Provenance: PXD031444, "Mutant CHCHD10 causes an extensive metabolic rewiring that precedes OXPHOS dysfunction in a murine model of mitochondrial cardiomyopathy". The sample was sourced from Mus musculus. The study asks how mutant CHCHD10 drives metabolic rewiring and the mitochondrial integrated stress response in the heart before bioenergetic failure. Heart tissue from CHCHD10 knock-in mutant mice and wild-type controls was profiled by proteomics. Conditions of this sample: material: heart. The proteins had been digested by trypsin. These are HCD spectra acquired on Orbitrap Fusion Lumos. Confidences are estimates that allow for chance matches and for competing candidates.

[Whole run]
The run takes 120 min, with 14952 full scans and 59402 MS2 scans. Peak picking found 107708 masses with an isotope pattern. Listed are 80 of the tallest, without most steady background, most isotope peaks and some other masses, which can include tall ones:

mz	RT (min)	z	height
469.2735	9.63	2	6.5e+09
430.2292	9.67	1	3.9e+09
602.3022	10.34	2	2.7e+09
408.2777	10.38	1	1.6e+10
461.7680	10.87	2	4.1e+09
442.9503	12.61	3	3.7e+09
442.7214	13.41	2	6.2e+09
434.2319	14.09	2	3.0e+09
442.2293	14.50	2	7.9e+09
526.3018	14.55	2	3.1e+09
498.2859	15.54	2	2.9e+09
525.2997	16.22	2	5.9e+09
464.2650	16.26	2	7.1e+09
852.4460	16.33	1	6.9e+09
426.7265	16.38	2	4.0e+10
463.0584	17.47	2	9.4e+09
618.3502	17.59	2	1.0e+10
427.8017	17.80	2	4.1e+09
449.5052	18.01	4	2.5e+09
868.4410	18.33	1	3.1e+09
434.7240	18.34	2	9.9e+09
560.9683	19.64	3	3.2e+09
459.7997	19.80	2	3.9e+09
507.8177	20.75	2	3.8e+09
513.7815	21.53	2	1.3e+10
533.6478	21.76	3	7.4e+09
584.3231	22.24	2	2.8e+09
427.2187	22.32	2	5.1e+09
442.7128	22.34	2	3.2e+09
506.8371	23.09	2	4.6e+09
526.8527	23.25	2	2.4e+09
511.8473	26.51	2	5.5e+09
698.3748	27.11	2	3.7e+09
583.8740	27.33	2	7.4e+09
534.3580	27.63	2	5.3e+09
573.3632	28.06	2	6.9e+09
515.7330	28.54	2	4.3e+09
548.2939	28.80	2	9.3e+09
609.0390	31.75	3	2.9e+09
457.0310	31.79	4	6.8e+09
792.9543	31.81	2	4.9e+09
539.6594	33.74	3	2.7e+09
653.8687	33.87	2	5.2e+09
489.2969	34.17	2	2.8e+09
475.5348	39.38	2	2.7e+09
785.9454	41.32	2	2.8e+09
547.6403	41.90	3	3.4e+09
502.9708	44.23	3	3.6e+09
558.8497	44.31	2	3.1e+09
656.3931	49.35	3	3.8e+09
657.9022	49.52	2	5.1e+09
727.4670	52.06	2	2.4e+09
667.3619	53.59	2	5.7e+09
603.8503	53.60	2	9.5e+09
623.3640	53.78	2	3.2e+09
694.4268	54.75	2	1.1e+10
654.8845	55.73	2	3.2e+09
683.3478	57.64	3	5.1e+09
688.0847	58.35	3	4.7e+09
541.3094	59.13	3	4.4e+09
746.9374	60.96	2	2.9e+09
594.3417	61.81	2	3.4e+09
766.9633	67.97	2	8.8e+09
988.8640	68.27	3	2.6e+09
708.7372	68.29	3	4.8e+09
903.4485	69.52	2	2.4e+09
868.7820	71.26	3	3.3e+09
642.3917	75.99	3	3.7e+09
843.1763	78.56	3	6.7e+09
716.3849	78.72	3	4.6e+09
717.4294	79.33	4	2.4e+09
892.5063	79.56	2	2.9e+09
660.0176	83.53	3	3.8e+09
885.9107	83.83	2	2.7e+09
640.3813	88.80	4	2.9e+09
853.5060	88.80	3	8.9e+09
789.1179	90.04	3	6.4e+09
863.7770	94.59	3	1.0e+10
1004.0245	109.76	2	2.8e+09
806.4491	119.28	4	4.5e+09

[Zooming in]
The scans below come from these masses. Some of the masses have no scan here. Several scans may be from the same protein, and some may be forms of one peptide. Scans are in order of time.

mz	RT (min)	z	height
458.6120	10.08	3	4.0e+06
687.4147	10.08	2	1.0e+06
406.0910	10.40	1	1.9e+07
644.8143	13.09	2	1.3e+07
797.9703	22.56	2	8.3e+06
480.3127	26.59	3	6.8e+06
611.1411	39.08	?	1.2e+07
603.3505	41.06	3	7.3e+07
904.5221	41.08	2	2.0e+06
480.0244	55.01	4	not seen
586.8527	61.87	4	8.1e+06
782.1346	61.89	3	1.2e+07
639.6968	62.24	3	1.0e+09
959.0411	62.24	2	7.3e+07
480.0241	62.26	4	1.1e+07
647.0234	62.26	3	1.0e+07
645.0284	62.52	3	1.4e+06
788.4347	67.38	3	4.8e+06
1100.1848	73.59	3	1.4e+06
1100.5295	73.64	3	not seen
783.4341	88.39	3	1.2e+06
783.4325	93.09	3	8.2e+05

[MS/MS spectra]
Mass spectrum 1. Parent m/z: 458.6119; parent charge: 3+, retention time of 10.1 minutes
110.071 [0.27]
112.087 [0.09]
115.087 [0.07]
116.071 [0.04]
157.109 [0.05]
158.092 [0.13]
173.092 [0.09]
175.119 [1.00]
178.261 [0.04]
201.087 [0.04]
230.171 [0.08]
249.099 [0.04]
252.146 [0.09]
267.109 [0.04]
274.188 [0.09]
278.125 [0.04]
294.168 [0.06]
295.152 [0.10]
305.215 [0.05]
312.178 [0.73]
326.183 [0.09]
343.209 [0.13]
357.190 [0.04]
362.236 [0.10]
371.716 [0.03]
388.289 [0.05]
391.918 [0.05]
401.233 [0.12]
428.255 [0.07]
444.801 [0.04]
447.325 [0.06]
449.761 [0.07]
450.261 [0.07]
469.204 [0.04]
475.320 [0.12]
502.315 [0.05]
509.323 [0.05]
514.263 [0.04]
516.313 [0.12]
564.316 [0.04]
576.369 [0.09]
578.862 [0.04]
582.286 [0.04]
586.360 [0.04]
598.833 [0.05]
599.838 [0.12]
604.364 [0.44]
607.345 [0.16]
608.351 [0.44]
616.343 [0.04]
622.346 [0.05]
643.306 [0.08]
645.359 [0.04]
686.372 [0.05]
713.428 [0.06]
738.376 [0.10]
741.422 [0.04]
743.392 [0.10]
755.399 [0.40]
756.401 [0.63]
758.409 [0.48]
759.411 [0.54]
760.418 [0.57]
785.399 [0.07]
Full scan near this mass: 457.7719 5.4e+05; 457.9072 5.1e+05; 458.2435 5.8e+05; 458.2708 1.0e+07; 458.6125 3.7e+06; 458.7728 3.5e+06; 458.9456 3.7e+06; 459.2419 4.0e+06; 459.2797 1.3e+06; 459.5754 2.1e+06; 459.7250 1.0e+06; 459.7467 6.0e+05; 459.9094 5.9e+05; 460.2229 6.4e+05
Best match: AERELK[+304.2071]PAR, very strong
Annotated peaks:
  175.119 y1
  343.209 y3
  158.092 y1-NH3
  516.313 b6 2+
  173.092 a2
  112.087 R-NH3 immonium
  326.183 y3-NH3
  305.215 cleaved tag
  509.323 y6 2+
  157.109 y1-H2O
  391.918 y7 3+
  201.087 b2
  444.801 y5 2+
  578.862 y7-NH3 2+
  357.190 b3
  582.286 b5-NH3
  469.204 b4-NH3

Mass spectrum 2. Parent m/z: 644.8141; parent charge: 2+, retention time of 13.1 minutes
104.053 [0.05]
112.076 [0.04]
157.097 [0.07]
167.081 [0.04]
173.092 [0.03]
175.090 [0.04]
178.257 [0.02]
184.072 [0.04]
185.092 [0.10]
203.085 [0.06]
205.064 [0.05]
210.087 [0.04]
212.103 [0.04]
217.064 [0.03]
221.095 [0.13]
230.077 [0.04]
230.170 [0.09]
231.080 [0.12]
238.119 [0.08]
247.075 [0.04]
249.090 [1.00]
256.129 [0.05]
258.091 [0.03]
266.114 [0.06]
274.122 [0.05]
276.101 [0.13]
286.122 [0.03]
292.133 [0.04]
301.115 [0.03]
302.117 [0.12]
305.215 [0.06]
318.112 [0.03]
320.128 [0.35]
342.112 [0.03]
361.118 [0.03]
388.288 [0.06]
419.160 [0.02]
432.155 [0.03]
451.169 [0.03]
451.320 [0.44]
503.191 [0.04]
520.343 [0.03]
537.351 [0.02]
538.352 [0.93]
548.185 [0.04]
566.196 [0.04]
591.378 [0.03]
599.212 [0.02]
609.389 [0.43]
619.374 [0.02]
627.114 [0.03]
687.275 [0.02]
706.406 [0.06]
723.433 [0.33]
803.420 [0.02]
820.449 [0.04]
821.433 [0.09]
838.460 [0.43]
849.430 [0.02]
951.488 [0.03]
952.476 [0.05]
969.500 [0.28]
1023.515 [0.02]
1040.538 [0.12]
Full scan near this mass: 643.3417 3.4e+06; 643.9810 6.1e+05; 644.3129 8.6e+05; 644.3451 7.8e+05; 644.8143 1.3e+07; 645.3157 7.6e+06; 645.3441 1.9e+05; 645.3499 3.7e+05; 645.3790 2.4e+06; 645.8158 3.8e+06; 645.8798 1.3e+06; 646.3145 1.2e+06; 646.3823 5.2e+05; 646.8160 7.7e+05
Best match: M[+15.9949]TAMDNASK[+304.2071], very strong
Annotated peaks:
  249.090 b2
  538.352 y2
  451.320 y1
  838.460 y5
  609.389 y3
  320.128 b3
  723.433 y4
  969.500 y6
  221.095 a2
  302.117 b3-H2O
  231.080 b2-H2O
  1040.538 y7
  185.092 b2-CH4SO
  821.433 y5-NH3
  706.406 y4-NH3
  305.215 cleaved tag
  203.085 internal AM
  104.053 M immonium
  256.129 b3-CH4SO
  952.476 y6-NH3
  566.196 b5
  820.449 y5-H2O
  292.133 a3
  175.090 internal AM-CO
  230.077 internal DN
  548.185 b5-H2O
  247.075 internal MD
  432.155 internal AMDN
  520.343 y2-H2O
  318.112 internal AMD
  301.115 internal DNA
  591.378 y3-H2O
  451.169 b4
  361.118 internal MDN
  173.092 internal TA
  951.488 y6-H2O
  687.275 b7-CH4SO
  1023.515 y7-NH3
  419.160 internal TAMD

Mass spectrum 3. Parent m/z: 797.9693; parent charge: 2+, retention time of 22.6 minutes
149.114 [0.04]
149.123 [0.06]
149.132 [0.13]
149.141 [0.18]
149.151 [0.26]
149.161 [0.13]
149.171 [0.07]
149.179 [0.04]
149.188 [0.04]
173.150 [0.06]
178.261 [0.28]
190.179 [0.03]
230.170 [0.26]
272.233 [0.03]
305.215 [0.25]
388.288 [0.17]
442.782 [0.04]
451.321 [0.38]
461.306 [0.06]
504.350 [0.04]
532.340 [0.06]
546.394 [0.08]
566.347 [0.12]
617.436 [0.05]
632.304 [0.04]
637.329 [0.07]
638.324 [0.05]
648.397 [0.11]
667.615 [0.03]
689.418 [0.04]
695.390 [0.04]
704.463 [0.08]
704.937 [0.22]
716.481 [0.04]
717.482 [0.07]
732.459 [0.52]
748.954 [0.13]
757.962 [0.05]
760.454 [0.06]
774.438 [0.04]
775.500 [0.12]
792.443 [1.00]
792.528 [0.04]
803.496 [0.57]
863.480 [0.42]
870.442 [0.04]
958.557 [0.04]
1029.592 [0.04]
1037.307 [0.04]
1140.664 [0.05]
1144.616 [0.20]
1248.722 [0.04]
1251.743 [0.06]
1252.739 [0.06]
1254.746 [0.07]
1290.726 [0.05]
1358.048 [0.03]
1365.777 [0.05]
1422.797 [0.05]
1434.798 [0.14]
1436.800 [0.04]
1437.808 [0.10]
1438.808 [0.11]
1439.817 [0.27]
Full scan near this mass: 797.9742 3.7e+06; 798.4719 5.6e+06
Best match: ADIK[+304.2071]APEDK[+304.2071], very strong
Annotated peaks:
  792.443 y4
  803.496 b5
  732.459 b4
  863.480 y5
  451.321 y1
  305.215 cleaved tag
  704.937 y7 2+
  1144.616 b8
  566.347 y2
  775.500 a5
  648.397 y6 2+
  546.394 internal IK[+304.2071]
  704.463 a4
  617.436 internal IK[+304.2071]A
  1029.592 b7
  774.438 y4-H2O
  504.350 internal K[+304.2071]A
  695.390 y3

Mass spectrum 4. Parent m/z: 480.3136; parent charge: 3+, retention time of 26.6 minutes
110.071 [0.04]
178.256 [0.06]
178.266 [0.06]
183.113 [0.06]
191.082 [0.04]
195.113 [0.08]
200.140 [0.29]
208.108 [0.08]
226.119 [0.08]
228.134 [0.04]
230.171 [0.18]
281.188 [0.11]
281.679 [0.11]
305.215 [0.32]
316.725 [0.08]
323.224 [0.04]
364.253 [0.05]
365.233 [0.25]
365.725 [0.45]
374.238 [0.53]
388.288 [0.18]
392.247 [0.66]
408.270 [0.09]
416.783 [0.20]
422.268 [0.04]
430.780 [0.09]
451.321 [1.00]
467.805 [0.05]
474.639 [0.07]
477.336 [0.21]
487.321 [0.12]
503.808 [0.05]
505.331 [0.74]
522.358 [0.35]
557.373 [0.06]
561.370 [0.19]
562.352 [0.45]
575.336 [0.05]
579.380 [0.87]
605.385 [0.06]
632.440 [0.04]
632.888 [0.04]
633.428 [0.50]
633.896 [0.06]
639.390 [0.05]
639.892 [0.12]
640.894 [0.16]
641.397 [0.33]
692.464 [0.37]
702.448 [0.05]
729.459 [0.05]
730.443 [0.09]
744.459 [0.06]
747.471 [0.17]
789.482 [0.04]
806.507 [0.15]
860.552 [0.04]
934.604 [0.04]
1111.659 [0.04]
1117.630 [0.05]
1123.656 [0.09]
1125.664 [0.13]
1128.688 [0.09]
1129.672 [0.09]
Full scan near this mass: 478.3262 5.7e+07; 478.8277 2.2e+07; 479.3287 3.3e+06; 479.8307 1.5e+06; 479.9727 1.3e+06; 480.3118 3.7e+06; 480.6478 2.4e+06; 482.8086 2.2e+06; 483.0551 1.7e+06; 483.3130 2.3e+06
Best match: SIK[+304.2071]NIQK[+304.2071], strong
Annotated peaks:
  451.321 y1
  579.380 y2
  374.238 b4 2+
  633.428 b3
  562.352 y2-NH3
  365.725 b4-NH3 2+
  692.464 y3
  305.215 cleaved tag
  200.140 internal NI-CO
  365.233 b4-H2O 2+
  561.370 y2-H2O
  747.471 b4
  806.507 y4
  281.679 y2-NH3 2+
  730.443 b4-NH3
  430.780 b5 2+
  474.639 p-NH3 3+
  183.113 b2-H2O
  729.459 b4-H2O
  789.482 y4-NH3
  228.134 internal NI
  860.552 b5
  422.268 b5-NH3 2+

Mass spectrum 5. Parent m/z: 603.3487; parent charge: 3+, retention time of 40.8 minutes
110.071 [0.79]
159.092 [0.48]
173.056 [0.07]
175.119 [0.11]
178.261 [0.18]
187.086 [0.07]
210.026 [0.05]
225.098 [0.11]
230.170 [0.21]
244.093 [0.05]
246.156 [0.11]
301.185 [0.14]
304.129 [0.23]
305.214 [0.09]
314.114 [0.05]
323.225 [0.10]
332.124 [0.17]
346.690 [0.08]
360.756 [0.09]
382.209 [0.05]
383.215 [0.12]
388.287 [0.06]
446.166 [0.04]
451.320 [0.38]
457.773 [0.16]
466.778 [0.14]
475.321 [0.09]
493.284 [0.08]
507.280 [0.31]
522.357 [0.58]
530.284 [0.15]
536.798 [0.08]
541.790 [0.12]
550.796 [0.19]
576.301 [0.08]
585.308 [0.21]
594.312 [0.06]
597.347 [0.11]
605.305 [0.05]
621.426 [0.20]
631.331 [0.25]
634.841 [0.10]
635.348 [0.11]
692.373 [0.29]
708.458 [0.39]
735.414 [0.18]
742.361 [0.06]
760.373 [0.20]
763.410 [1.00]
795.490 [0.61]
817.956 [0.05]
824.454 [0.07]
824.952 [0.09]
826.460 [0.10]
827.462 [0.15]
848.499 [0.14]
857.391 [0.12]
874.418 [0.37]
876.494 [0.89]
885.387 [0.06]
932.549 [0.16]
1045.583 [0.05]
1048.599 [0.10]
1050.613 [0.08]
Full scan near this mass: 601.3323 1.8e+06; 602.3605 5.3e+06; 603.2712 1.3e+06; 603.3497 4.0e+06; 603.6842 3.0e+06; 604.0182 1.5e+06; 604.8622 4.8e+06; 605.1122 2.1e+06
Best match: [+304.2071]-GLC[+57.0215]GAIHSSVAK[+304.2071], very strong
Annotated peaks:
  763.410 b5
  876.494 b6
  110.071 H immonium
  795.490 y5
  522.357 y2
  708.458 y4
  451.320 y1
  507.280 b7 2+
  692.373 b4
  585.308 b9-H2O 2+
  621.426 y3
  550.796 b8 2+
  735.414 a5
  932.549 y6
  457.773 y6-H2O 2+
  466.778 y6 2+
  848.499 a6
  541.790 b8-H2O 2+
  225.098 internal HS
  597.347 p-H2O 3+
  635.348 b3
  634.841 b10-H2O 2+
  475.321 b2
  305.214 cleaved tag
  594.312 b9 2+

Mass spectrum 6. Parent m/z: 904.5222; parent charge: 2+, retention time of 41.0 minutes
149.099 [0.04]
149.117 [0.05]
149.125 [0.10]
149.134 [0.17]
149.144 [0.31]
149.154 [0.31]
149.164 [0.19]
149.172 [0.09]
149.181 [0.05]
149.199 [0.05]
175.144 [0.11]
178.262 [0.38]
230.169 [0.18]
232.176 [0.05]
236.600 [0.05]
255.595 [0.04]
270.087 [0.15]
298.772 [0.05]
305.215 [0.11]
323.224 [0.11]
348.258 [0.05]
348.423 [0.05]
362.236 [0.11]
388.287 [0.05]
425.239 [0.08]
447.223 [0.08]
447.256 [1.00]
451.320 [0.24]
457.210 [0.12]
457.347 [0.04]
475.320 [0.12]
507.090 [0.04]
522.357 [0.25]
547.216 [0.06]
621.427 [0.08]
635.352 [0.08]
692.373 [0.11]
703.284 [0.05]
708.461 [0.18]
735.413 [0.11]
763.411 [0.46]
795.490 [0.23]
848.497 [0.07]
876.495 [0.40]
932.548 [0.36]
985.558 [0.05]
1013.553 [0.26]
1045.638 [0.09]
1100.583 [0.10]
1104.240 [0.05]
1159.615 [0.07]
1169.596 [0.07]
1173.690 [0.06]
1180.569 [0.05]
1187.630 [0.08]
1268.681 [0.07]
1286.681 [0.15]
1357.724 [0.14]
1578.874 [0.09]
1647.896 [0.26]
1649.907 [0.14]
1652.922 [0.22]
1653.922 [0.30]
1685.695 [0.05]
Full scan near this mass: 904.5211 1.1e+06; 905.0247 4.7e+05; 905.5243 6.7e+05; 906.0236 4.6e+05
The same neutral mass as scan 5, at another charge and at about the same time. Shared peaks include scan 5's b5, b6, y1, y2, y3, y4, y5 and y6.
Best match: [+304.2071]-GLC[+57.0215]GAIHSSVAK[+304.2071], very strong
Annotated peaks:
  763.411 b5
  876.495 b6
  932.548 y6
  1013.553 b7
  522.357 y2
  451.320 y1
  795.490 y5
  708.461 y4
  1286.681 b10
  1357.724 b11
  475.320 b2
  305.215 cleaved tag
  692.373 b4
  735.413 a5
  362.236 b1
  1100.583 b8
  1045.638 y7
  621.427 y3
  635.352 b3
  848.497 a6
  1268.681 b10-H2O
  1173.690 y9
  985.558 a7

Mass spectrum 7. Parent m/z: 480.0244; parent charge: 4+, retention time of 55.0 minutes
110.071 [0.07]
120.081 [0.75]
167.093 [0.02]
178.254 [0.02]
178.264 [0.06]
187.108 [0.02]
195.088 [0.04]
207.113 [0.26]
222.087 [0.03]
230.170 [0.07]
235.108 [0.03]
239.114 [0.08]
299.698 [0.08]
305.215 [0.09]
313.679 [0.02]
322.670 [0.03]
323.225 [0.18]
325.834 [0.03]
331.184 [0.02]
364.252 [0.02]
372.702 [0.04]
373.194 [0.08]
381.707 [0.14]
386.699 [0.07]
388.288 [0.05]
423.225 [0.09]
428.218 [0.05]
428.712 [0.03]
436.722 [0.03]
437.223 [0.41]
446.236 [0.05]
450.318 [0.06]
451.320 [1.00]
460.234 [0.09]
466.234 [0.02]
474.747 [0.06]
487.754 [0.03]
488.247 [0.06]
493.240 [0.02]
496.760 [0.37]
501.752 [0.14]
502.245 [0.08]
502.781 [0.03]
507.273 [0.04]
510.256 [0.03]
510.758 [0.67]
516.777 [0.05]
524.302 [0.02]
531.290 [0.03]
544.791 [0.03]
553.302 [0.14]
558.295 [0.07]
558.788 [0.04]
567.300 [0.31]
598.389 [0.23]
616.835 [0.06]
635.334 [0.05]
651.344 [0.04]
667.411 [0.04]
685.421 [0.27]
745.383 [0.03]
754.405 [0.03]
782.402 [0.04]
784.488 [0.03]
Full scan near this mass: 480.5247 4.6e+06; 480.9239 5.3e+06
Best match: [+304.2071]-THSDQFLVSFK[+304.2071], very strong
Annotated peaks:
  451.320 y1
  120.081 F immonium
  510.758 b6 2+
  437.223 b5 2+
  567.300 b7 2+
  685.421 y3
  207.113 internal SF-CO
  598.389 y2
  501.752 b6-H2O 2+
  305.215 cleaved tag
  502.245 b6-NH3 2+
  299.698 y2 2+
  373.194 b4 2+
  110.071 H immonium
  558.295 b7-H2O 2+
  616.835 b8 2+
  428.218 b5-H2O 2+
  651.344 b9-H2O 2+
  558.788 b7-NH3 2+
  667.411 y3-H2O
  428.712 b5-NH3 2+
  745.383 b4
  784.488 y4
  235.108 internal SF
  187.108 internal VS

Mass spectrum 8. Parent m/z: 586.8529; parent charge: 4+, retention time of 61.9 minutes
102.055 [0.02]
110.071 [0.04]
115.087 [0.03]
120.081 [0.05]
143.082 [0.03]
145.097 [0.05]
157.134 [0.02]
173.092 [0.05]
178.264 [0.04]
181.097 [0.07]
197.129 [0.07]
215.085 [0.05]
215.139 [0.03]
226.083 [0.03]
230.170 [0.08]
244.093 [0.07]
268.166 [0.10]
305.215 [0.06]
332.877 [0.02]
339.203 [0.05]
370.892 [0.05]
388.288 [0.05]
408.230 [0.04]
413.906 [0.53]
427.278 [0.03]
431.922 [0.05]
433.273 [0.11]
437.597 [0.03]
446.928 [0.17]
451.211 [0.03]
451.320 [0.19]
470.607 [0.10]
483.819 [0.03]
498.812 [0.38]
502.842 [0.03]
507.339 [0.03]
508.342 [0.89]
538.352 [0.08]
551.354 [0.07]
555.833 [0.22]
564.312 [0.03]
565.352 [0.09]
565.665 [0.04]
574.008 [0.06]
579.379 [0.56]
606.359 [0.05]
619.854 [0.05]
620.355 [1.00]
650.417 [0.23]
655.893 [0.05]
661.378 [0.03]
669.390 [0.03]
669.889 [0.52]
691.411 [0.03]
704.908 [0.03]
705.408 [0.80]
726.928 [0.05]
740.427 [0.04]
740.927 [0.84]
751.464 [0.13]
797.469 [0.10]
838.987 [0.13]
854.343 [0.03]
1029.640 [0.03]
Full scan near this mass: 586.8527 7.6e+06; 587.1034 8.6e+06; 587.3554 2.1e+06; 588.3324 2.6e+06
Best match: [+304.2071]-QMK[+304.2071]NEVAALTAAGK[+304.2071], very strong
Annotated peaks:
  620.355 b5 2+
  508.342 y2
  740.927 b8 2+
  705.408 b7 2+
  579.379 y3
  669.889 b6 2+
  498.812 b3 2+
  650.417 y4
  555.833 b4 2+
  451.320 y1
  751.464 y5
  838.987 b10-H2O 2+
  433.273 b1
  797.469 b9 2+
  197.129 internal LT-H2O
  244.093 internal NE
  305.215 cleaved tag
  173.092 internal TA
  145.097 internal TA-CO
  143.082 internal AA
  215.139 internal LT
  115.087 internal AA-CO
  661.378 b6-NH3 2+
  226.083 internal NE-H2O
  564.312 b2
  102.055 E immonium

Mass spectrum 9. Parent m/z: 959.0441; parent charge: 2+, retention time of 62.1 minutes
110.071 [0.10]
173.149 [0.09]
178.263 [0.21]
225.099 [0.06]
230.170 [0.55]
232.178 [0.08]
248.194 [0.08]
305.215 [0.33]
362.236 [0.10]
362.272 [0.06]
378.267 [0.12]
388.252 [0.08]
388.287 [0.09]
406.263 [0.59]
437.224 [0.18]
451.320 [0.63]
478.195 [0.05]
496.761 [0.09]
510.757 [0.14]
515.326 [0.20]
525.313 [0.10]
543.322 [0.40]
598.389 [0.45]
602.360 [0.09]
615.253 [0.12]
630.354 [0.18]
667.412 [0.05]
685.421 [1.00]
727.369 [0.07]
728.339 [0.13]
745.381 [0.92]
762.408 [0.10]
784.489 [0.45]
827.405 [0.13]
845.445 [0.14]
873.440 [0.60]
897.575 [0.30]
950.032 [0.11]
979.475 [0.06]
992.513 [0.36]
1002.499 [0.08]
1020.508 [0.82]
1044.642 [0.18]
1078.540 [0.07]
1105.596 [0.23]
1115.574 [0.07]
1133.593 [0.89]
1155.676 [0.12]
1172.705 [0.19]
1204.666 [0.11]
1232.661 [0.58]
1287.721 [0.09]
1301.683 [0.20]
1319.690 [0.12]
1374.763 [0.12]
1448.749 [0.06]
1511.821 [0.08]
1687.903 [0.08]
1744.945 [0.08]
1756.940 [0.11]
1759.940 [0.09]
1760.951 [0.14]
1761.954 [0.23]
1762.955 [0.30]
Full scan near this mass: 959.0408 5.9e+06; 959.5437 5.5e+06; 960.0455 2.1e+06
The same neutral mass as scan 7, in a different charge state, but 7 min later. The peaks in common include that scan's b4, b5 2+, b6 2+, y1, y2, y3 and y4.
Best match: [+304.2071]-THSDQFLVSFK[+304.2071], very strong
Annotated peaks:
  685.421 y3
  745.381 b4
  1133.593 b7
  1020.508 b6
  451.320 y1
  873.440 b5
  406.263 b1
  1232.661 b8
  598.389 y2
  784.489 y4
  543.322 b2
  992.513 a6
  305.215 cleaved tag
  897.575 y5
  1105.596 a7
  515.326 a2
  1301.683 b9-H2O
  1172.705 y7
  437.224 b5 2+
  1044.642 y6
  630.354 b3
  845.445 a5
  510.757 b6 2+
  1155.676 y7-NH3
  1319.690 b9
  378.267 a1
  1374.763 y9
  1204.666 a8
  950.032 p-H2O 2+
  525.313 b2-H2O
  110.071 H immonium
  602.360 a3
  1287.721 y8
  1511.821 y10
  1002.499 b6-H2O
  1115.574 b7-H2O
  727.369 b4-H2O
  225.099 internal HS
  1448.749 b10-H2O
  478.195 internal SDQF
  667.412 y3-H2O

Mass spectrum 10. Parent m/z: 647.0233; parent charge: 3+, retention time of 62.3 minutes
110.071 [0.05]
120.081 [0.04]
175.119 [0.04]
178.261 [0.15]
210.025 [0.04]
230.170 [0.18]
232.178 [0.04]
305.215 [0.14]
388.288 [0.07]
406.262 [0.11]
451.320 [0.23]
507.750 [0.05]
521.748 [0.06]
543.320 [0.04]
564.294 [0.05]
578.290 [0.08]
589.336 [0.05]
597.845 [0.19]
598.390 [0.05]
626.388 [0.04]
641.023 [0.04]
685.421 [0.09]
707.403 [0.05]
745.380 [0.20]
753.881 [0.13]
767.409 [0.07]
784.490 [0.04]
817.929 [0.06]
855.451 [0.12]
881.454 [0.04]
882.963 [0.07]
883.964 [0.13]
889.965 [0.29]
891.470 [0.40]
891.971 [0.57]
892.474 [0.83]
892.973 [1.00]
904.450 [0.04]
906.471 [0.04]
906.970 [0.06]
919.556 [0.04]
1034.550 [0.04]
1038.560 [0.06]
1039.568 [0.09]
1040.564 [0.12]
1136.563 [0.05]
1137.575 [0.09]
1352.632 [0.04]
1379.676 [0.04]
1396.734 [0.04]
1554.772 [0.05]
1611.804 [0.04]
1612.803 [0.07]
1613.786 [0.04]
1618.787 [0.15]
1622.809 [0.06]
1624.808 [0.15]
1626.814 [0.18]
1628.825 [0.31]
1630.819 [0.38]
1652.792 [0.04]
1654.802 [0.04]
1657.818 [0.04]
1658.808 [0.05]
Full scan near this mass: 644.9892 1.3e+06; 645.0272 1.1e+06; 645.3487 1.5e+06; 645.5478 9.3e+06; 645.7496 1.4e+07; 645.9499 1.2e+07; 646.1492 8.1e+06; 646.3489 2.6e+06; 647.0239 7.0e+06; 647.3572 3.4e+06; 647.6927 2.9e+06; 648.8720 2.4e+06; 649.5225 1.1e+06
Best match: none found

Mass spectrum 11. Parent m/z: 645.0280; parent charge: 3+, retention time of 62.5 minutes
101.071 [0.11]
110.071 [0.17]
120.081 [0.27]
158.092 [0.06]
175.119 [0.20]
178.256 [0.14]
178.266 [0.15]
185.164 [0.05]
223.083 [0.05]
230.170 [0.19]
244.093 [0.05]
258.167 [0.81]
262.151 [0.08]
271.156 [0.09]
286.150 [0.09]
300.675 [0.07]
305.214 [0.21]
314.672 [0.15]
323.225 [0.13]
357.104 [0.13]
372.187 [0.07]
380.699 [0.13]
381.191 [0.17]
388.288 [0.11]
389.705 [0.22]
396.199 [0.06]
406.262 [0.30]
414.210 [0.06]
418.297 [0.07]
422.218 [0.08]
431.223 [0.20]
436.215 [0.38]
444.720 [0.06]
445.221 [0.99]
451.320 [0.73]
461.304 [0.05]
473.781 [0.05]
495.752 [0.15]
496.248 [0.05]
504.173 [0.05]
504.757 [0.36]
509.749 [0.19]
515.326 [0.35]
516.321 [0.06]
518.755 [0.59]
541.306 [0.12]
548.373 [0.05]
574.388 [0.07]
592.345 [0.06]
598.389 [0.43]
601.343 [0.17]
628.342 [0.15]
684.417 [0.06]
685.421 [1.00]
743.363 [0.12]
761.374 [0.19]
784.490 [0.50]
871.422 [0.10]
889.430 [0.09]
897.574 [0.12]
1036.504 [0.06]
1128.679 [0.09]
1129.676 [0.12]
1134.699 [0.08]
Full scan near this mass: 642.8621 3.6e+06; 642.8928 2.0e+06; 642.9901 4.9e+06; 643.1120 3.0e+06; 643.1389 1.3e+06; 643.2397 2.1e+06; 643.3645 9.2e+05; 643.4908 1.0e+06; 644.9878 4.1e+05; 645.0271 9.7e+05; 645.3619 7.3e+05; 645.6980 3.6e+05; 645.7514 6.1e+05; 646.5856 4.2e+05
Compared with scan 9, this peptide measures about 15.99 Da heavier. Shared peaks include that scan's b1, y1, y2, y3, y4 and y5. Shifted by that mass, divided by the ion's charge: that scan's b4 to 761.374, b5 to 889.430, b5 2+ to 445.221, b6 to 1036.504, b6 2+ to 518.755.
Best match: [+304.2071]-TH[+15.9949]SDQFLVSFK[+304.2071], moderate
Annotated peaks:
  685.421 y3
  445.221 b5 2+
  451.320 y1
  518.755 b6 2+
  784.490 y4
  598.389 y2
  436.215 b5-H2O 2+
  406.262 b1
  120.081 F immonium
  305.214 cleaved tag
  761.374 b4
  509.749 b6-H2O 2+
  110.071 H immonium
  381.191 b4 2+
  628.342 b3-H2O
  314.672 b3-H2O 2+
  743.363 b4-H2O
  541.306 b2-H2O
  897.574 y5
  101.071 Q immonium
  871.422 b5-H2O
  271.156 b2-H2O 2+
  889.430 b5
  372.187 b4-H2O 2+
  1036.504 b6
  244.093 internal DQ

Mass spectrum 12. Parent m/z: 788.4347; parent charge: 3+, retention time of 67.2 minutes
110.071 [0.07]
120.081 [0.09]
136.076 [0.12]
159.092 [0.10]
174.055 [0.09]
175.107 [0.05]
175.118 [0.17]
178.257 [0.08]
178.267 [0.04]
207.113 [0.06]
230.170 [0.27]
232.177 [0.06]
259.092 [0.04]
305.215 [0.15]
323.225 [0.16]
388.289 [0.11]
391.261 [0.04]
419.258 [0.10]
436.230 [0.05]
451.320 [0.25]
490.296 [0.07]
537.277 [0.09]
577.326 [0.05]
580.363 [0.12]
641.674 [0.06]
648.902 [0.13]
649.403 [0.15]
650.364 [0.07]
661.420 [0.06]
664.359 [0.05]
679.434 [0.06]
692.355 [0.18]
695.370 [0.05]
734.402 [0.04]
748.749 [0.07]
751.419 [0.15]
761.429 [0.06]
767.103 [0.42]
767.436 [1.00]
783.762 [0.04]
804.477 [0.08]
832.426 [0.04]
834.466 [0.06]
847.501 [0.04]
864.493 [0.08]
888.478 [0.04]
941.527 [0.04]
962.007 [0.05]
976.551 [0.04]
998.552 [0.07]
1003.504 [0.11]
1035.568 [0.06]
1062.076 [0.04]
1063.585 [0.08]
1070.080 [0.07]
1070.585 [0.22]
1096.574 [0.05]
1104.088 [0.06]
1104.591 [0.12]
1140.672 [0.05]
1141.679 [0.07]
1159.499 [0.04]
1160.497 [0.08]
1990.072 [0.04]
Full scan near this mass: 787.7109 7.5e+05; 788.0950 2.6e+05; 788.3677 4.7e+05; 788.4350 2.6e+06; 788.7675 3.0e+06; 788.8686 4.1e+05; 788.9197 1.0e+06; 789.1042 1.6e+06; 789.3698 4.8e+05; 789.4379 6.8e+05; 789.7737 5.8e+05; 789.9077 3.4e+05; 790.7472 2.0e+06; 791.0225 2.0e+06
Best match: [+304.2071]-NASDM[+15.9949]IDK[+304.2071]LTLTFNR, very strong
Annotated peaks:
  767.436 p-CH4SO 3+ M+1
  767.103 p-CH4SO 3+
  692.355 b4
  175.118 y1
  305.215 cleaved tag
  649.403 y8 2+ M+1
  751.419 y6
  648.902 y8 2+
  1003.504 b7-CH4SO
  419.258 b1
  537.277 y4
  120.081 F immonium
  864.493 y7
  650.364 y5
  490.296 b2
  664.359 a4
  577.326 b3
  436.230 y3
  888.478 b6-CH4SO
  391.261 a1

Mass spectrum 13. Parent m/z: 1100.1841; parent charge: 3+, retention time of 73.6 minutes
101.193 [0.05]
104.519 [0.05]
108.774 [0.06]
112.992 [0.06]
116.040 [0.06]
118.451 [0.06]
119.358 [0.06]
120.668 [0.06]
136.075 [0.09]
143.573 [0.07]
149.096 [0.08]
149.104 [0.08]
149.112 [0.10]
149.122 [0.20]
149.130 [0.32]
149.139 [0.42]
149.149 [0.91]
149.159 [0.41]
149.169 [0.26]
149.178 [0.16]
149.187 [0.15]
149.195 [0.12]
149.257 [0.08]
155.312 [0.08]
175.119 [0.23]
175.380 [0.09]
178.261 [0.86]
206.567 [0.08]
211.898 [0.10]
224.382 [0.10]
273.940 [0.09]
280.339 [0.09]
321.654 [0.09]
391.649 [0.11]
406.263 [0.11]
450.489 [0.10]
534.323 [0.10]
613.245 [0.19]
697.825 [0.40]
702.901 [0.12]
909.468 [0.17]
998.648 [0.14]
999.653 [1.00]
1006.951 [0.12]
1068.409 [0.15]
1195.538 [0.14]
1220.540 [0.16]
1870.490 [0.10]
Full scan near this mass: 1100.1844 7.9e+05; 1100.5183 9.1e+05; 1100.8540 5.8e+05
Best match: [+304.2071]-TQPYDVYDQVEFDVPIGSRGDC[+57.0215]YDR, strong
Annotated peaks:
  697.825 y12 2+
  175.119 y1
  613.245 y4
  909.468 b5
  1068.409 y9-NH3
  1195.538 y20 2+
  1006.951 y17 2+
  406.263 b1
  534.323 b2
  136.075 Y immonium

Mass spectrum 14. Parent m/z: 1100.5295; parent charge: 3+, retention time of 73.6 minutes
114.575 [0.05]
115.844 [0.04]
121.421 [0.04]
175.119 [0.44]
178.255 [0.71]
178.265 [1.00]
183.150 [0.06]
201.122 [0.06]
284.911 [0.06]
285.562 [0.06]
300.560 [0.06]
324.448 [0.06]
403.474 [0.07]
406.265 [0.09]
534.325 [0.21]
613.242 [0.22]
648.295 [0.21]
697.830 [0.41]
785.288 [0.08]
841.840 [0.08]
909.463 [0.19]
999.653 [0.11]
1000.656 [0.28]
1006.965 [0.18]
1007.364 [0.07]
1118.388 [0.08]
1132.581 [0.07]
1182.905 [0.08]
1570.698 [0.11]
Best match: [+304.2071]-TQPYDVYDQVEFDVPIGSRGDC[+57.0215]YDR picked at isotope +1, strong
Annotated peaks:
  175.119 y1
  697.830 y12 2+
  613.242 y4
  534.325 b2
  648.295 y11 2+
  909.463 b5
  1006.965 y17 2+
  406.265 b1
  785.288 y6

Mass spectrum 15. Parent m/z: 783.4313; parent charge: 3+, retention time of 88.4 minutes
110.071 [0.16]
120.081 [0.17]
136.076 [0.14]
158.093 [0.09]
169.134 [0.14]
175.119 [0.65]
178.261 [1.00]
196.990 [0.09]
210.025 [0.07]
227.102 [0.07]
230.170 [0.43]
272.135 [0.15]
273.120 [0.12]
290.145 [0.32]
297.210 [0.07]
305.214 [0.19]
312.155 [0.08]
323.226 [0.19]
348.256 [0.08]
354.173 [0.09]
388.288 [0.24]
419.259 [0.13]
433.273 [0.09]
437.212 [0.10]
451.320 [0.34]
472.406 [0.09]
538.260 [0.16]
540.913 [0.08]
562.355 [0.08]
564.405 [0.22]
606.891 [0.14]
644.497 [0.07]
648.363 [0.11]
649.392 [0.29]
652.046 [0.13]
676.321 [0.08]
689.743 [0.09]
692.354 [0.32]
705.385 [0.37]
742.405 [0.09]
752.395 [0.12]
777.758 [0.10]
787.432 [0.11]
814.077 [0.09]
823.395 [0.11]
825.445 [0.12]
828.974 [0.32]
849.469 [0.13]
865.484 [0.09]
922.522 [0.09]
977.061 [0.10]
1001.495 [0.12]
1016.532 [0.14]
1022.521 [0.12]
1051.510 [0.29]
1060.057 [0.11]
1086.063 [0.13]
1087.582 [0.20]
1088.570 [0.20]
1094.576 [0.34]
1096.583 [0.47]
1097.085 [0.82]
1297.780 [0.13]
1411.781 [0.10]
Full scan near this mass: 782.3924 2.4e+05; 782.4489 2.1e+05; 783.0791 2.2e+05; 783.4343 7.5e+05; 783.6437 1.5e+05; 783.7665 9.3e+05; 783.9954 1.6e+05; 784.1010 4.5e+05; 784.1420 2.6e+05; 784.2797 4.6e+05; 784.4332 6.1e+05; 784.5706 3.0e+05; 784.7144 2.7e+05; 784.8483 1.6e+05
Compared with scan 12, the neutral mass is about 15.01 Da lighter. The peaks in common include scan 12's b1, b4 and y1.
Best match: [+304.2071]-NASDMIDK[+304.2071]LTLTFN[+0.9840]R, very strong
Annotated peaks:
  175.119 y1
  290.145 y2
  828.974 y11 2+
  692.354 b4
  649.392 y8 2+
  1051.510 b7
  1087.582 b14 2+
  305.214 cleaved tag
  120.081 F immonium
  538.260 y4
  272.135 y2-H2O
  1297.780 y8
  849.469 b10 2+
  419.259 b1
  273.120 y2-NH3
  752.395 y6
  823.395 b5
  777.758 p-NH3 3+
  437.212 y3
  742.405 b8 2+
  158.093 y1-NH3
  865.484 y7

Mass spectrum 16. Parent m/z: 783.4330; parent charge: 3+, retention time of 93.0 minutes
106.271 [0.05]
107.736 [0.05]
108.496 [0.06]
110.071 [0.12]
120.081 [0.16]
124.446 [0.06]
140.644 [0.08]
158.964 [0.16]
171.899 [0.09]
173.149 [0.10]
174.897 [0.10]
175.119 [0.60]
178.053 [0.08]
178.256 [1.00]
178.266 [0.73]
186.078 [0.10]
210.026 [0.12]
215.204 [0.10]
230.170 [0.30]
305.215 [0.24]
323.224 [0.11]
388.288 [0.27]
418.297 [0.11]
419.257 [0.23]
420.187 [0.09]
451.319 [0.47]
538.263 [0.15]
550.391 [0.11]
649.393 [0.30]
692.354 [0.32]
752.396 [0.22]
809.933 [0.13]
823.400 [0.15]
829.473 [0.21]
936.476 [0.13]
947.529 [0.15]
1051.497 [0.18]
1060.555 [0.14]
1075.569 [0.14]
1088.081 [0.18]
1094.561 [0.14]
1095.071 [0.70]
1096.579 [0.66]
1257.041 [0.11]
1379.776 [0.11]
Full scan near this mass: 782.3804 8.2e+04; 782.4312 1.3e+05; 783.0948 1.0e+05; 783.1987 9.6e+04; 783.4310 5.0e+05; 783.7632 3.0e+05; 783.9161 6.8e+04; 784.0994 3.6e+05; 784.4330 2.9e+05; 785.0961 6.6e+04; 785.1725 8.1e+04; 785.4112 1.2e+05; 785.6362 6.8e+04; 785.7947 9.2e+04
The same precursor as scan 15, but 5 min later. Recurring here: scan 15's b1, b4, b5, b7, y1, y4, y6 and y8 2+.
Best match: [+304.2071]-NASDMIDK[+304.2071]LTLTFN[+0.9840]R, very strong
Annotated peaks:
  175.119 y1
  692.354 b4
  649.393 y8 2+
  305.215 cleaved tag
  419.257 b1
  752.396 y6
  1051.497 b7
  120.081 F immonium
  947.529 b12-H2O 2+
  823.400 b5
  538.263 y4
  936.476 b6
  420.187 y3-NH3

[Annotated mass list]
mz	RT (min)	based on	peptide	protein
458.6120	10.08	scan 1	AERELK[+304.2071]PAR	Atp5f1c
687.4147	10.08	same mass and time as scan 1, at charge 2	AERELK[+304.2071]PAR	Atp5f1c
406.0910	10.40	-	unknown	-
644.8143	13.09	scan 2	M[+15.9949]TAMDNASK[+304.2071]	Atp5f1c
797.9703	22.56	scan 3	ADIK[+304.2071]APEDK[+304.2071]	Atp5f1c
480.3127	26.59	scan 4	SIK[+304.2071]NIQK[+304.2071]	Atp5f1c
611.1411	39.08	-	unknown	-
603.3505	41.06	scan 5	[+304.2071]-GLC[+57.0215]GAIHSSVAK[+304.2071]	Atp5f1c
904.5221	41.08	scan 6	[+304.2071]-GLC[+57.0215]GAIHSSVAK[+304.2071]	Atp5f1c
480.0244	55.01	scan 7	[+304.2071]-THSDQFLVSFK[+304.2071]	Atp5f1c
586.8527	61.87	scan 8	[+304.2071]-QMK[+304.2071]NEVAALTAAGK[+304.2071]	Atp5f1c
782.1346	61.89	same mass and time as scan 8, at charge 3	[+304.2071]-QMK[+304.2071]NEVAALTAAGK[+304.2071]	Atp5f1c
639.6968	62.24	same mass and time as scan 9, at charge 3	[+304.2071]-THSDQFLVSFK[+304.2071]	Atp5f1c
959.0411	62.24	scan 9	[+304.2071]-THSDQFLVSFK[+304.2071]	Atp5f1c
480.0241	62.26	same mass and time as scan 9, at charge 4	[+304.2071]-THSDQFLVSFK[+304.2071]	Atp5f1c
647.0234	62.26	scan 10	unknown	-
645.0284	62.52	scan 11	[+304.2071]-TH[+15.9949]SDQFLVSFK[+304.2071] (uncertain)	Atp5f1c, if the peptide is right
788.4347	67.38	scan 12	[+304.2071]-NASDM[+15.9949]IDK[+304.2071]LTLTFNR	Atp5f1c
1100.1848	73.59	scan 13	[+304.2071]-TQPYDVYDQVEFDVPIGSRGDC[+57.0215]YDR	Ndufs2
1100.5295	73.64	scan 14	[+304.2071]-TQPYDVYDQVEFDVPIGSRGDC[+57.0215]YDR picked at isotope +1	Ndufs2
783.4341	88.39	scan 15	[+304.2071]-NASDMIDK[+304.2071]LTLTFN[+0.9840]R	Atp5f1c
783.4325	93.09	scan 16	[+304.2071]-NASDMIDK[+304.2071]LTLTFN[+0.9840]R	Atp5f1c

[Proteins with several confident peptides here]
- Scans 1, 2, 3, 4, 5, 6, 7, 8, 9, 12, 15 and 16: 8 peptides of ATP synthase F(1) complex subunit gamma, mitochondrial (Atp5f1c, Q91VR2). These scans cover residues 37-43, 59-67, 80-88, 101-126, 144-154 and 254-277 of its 298 residues. Scan 11 may belong here too.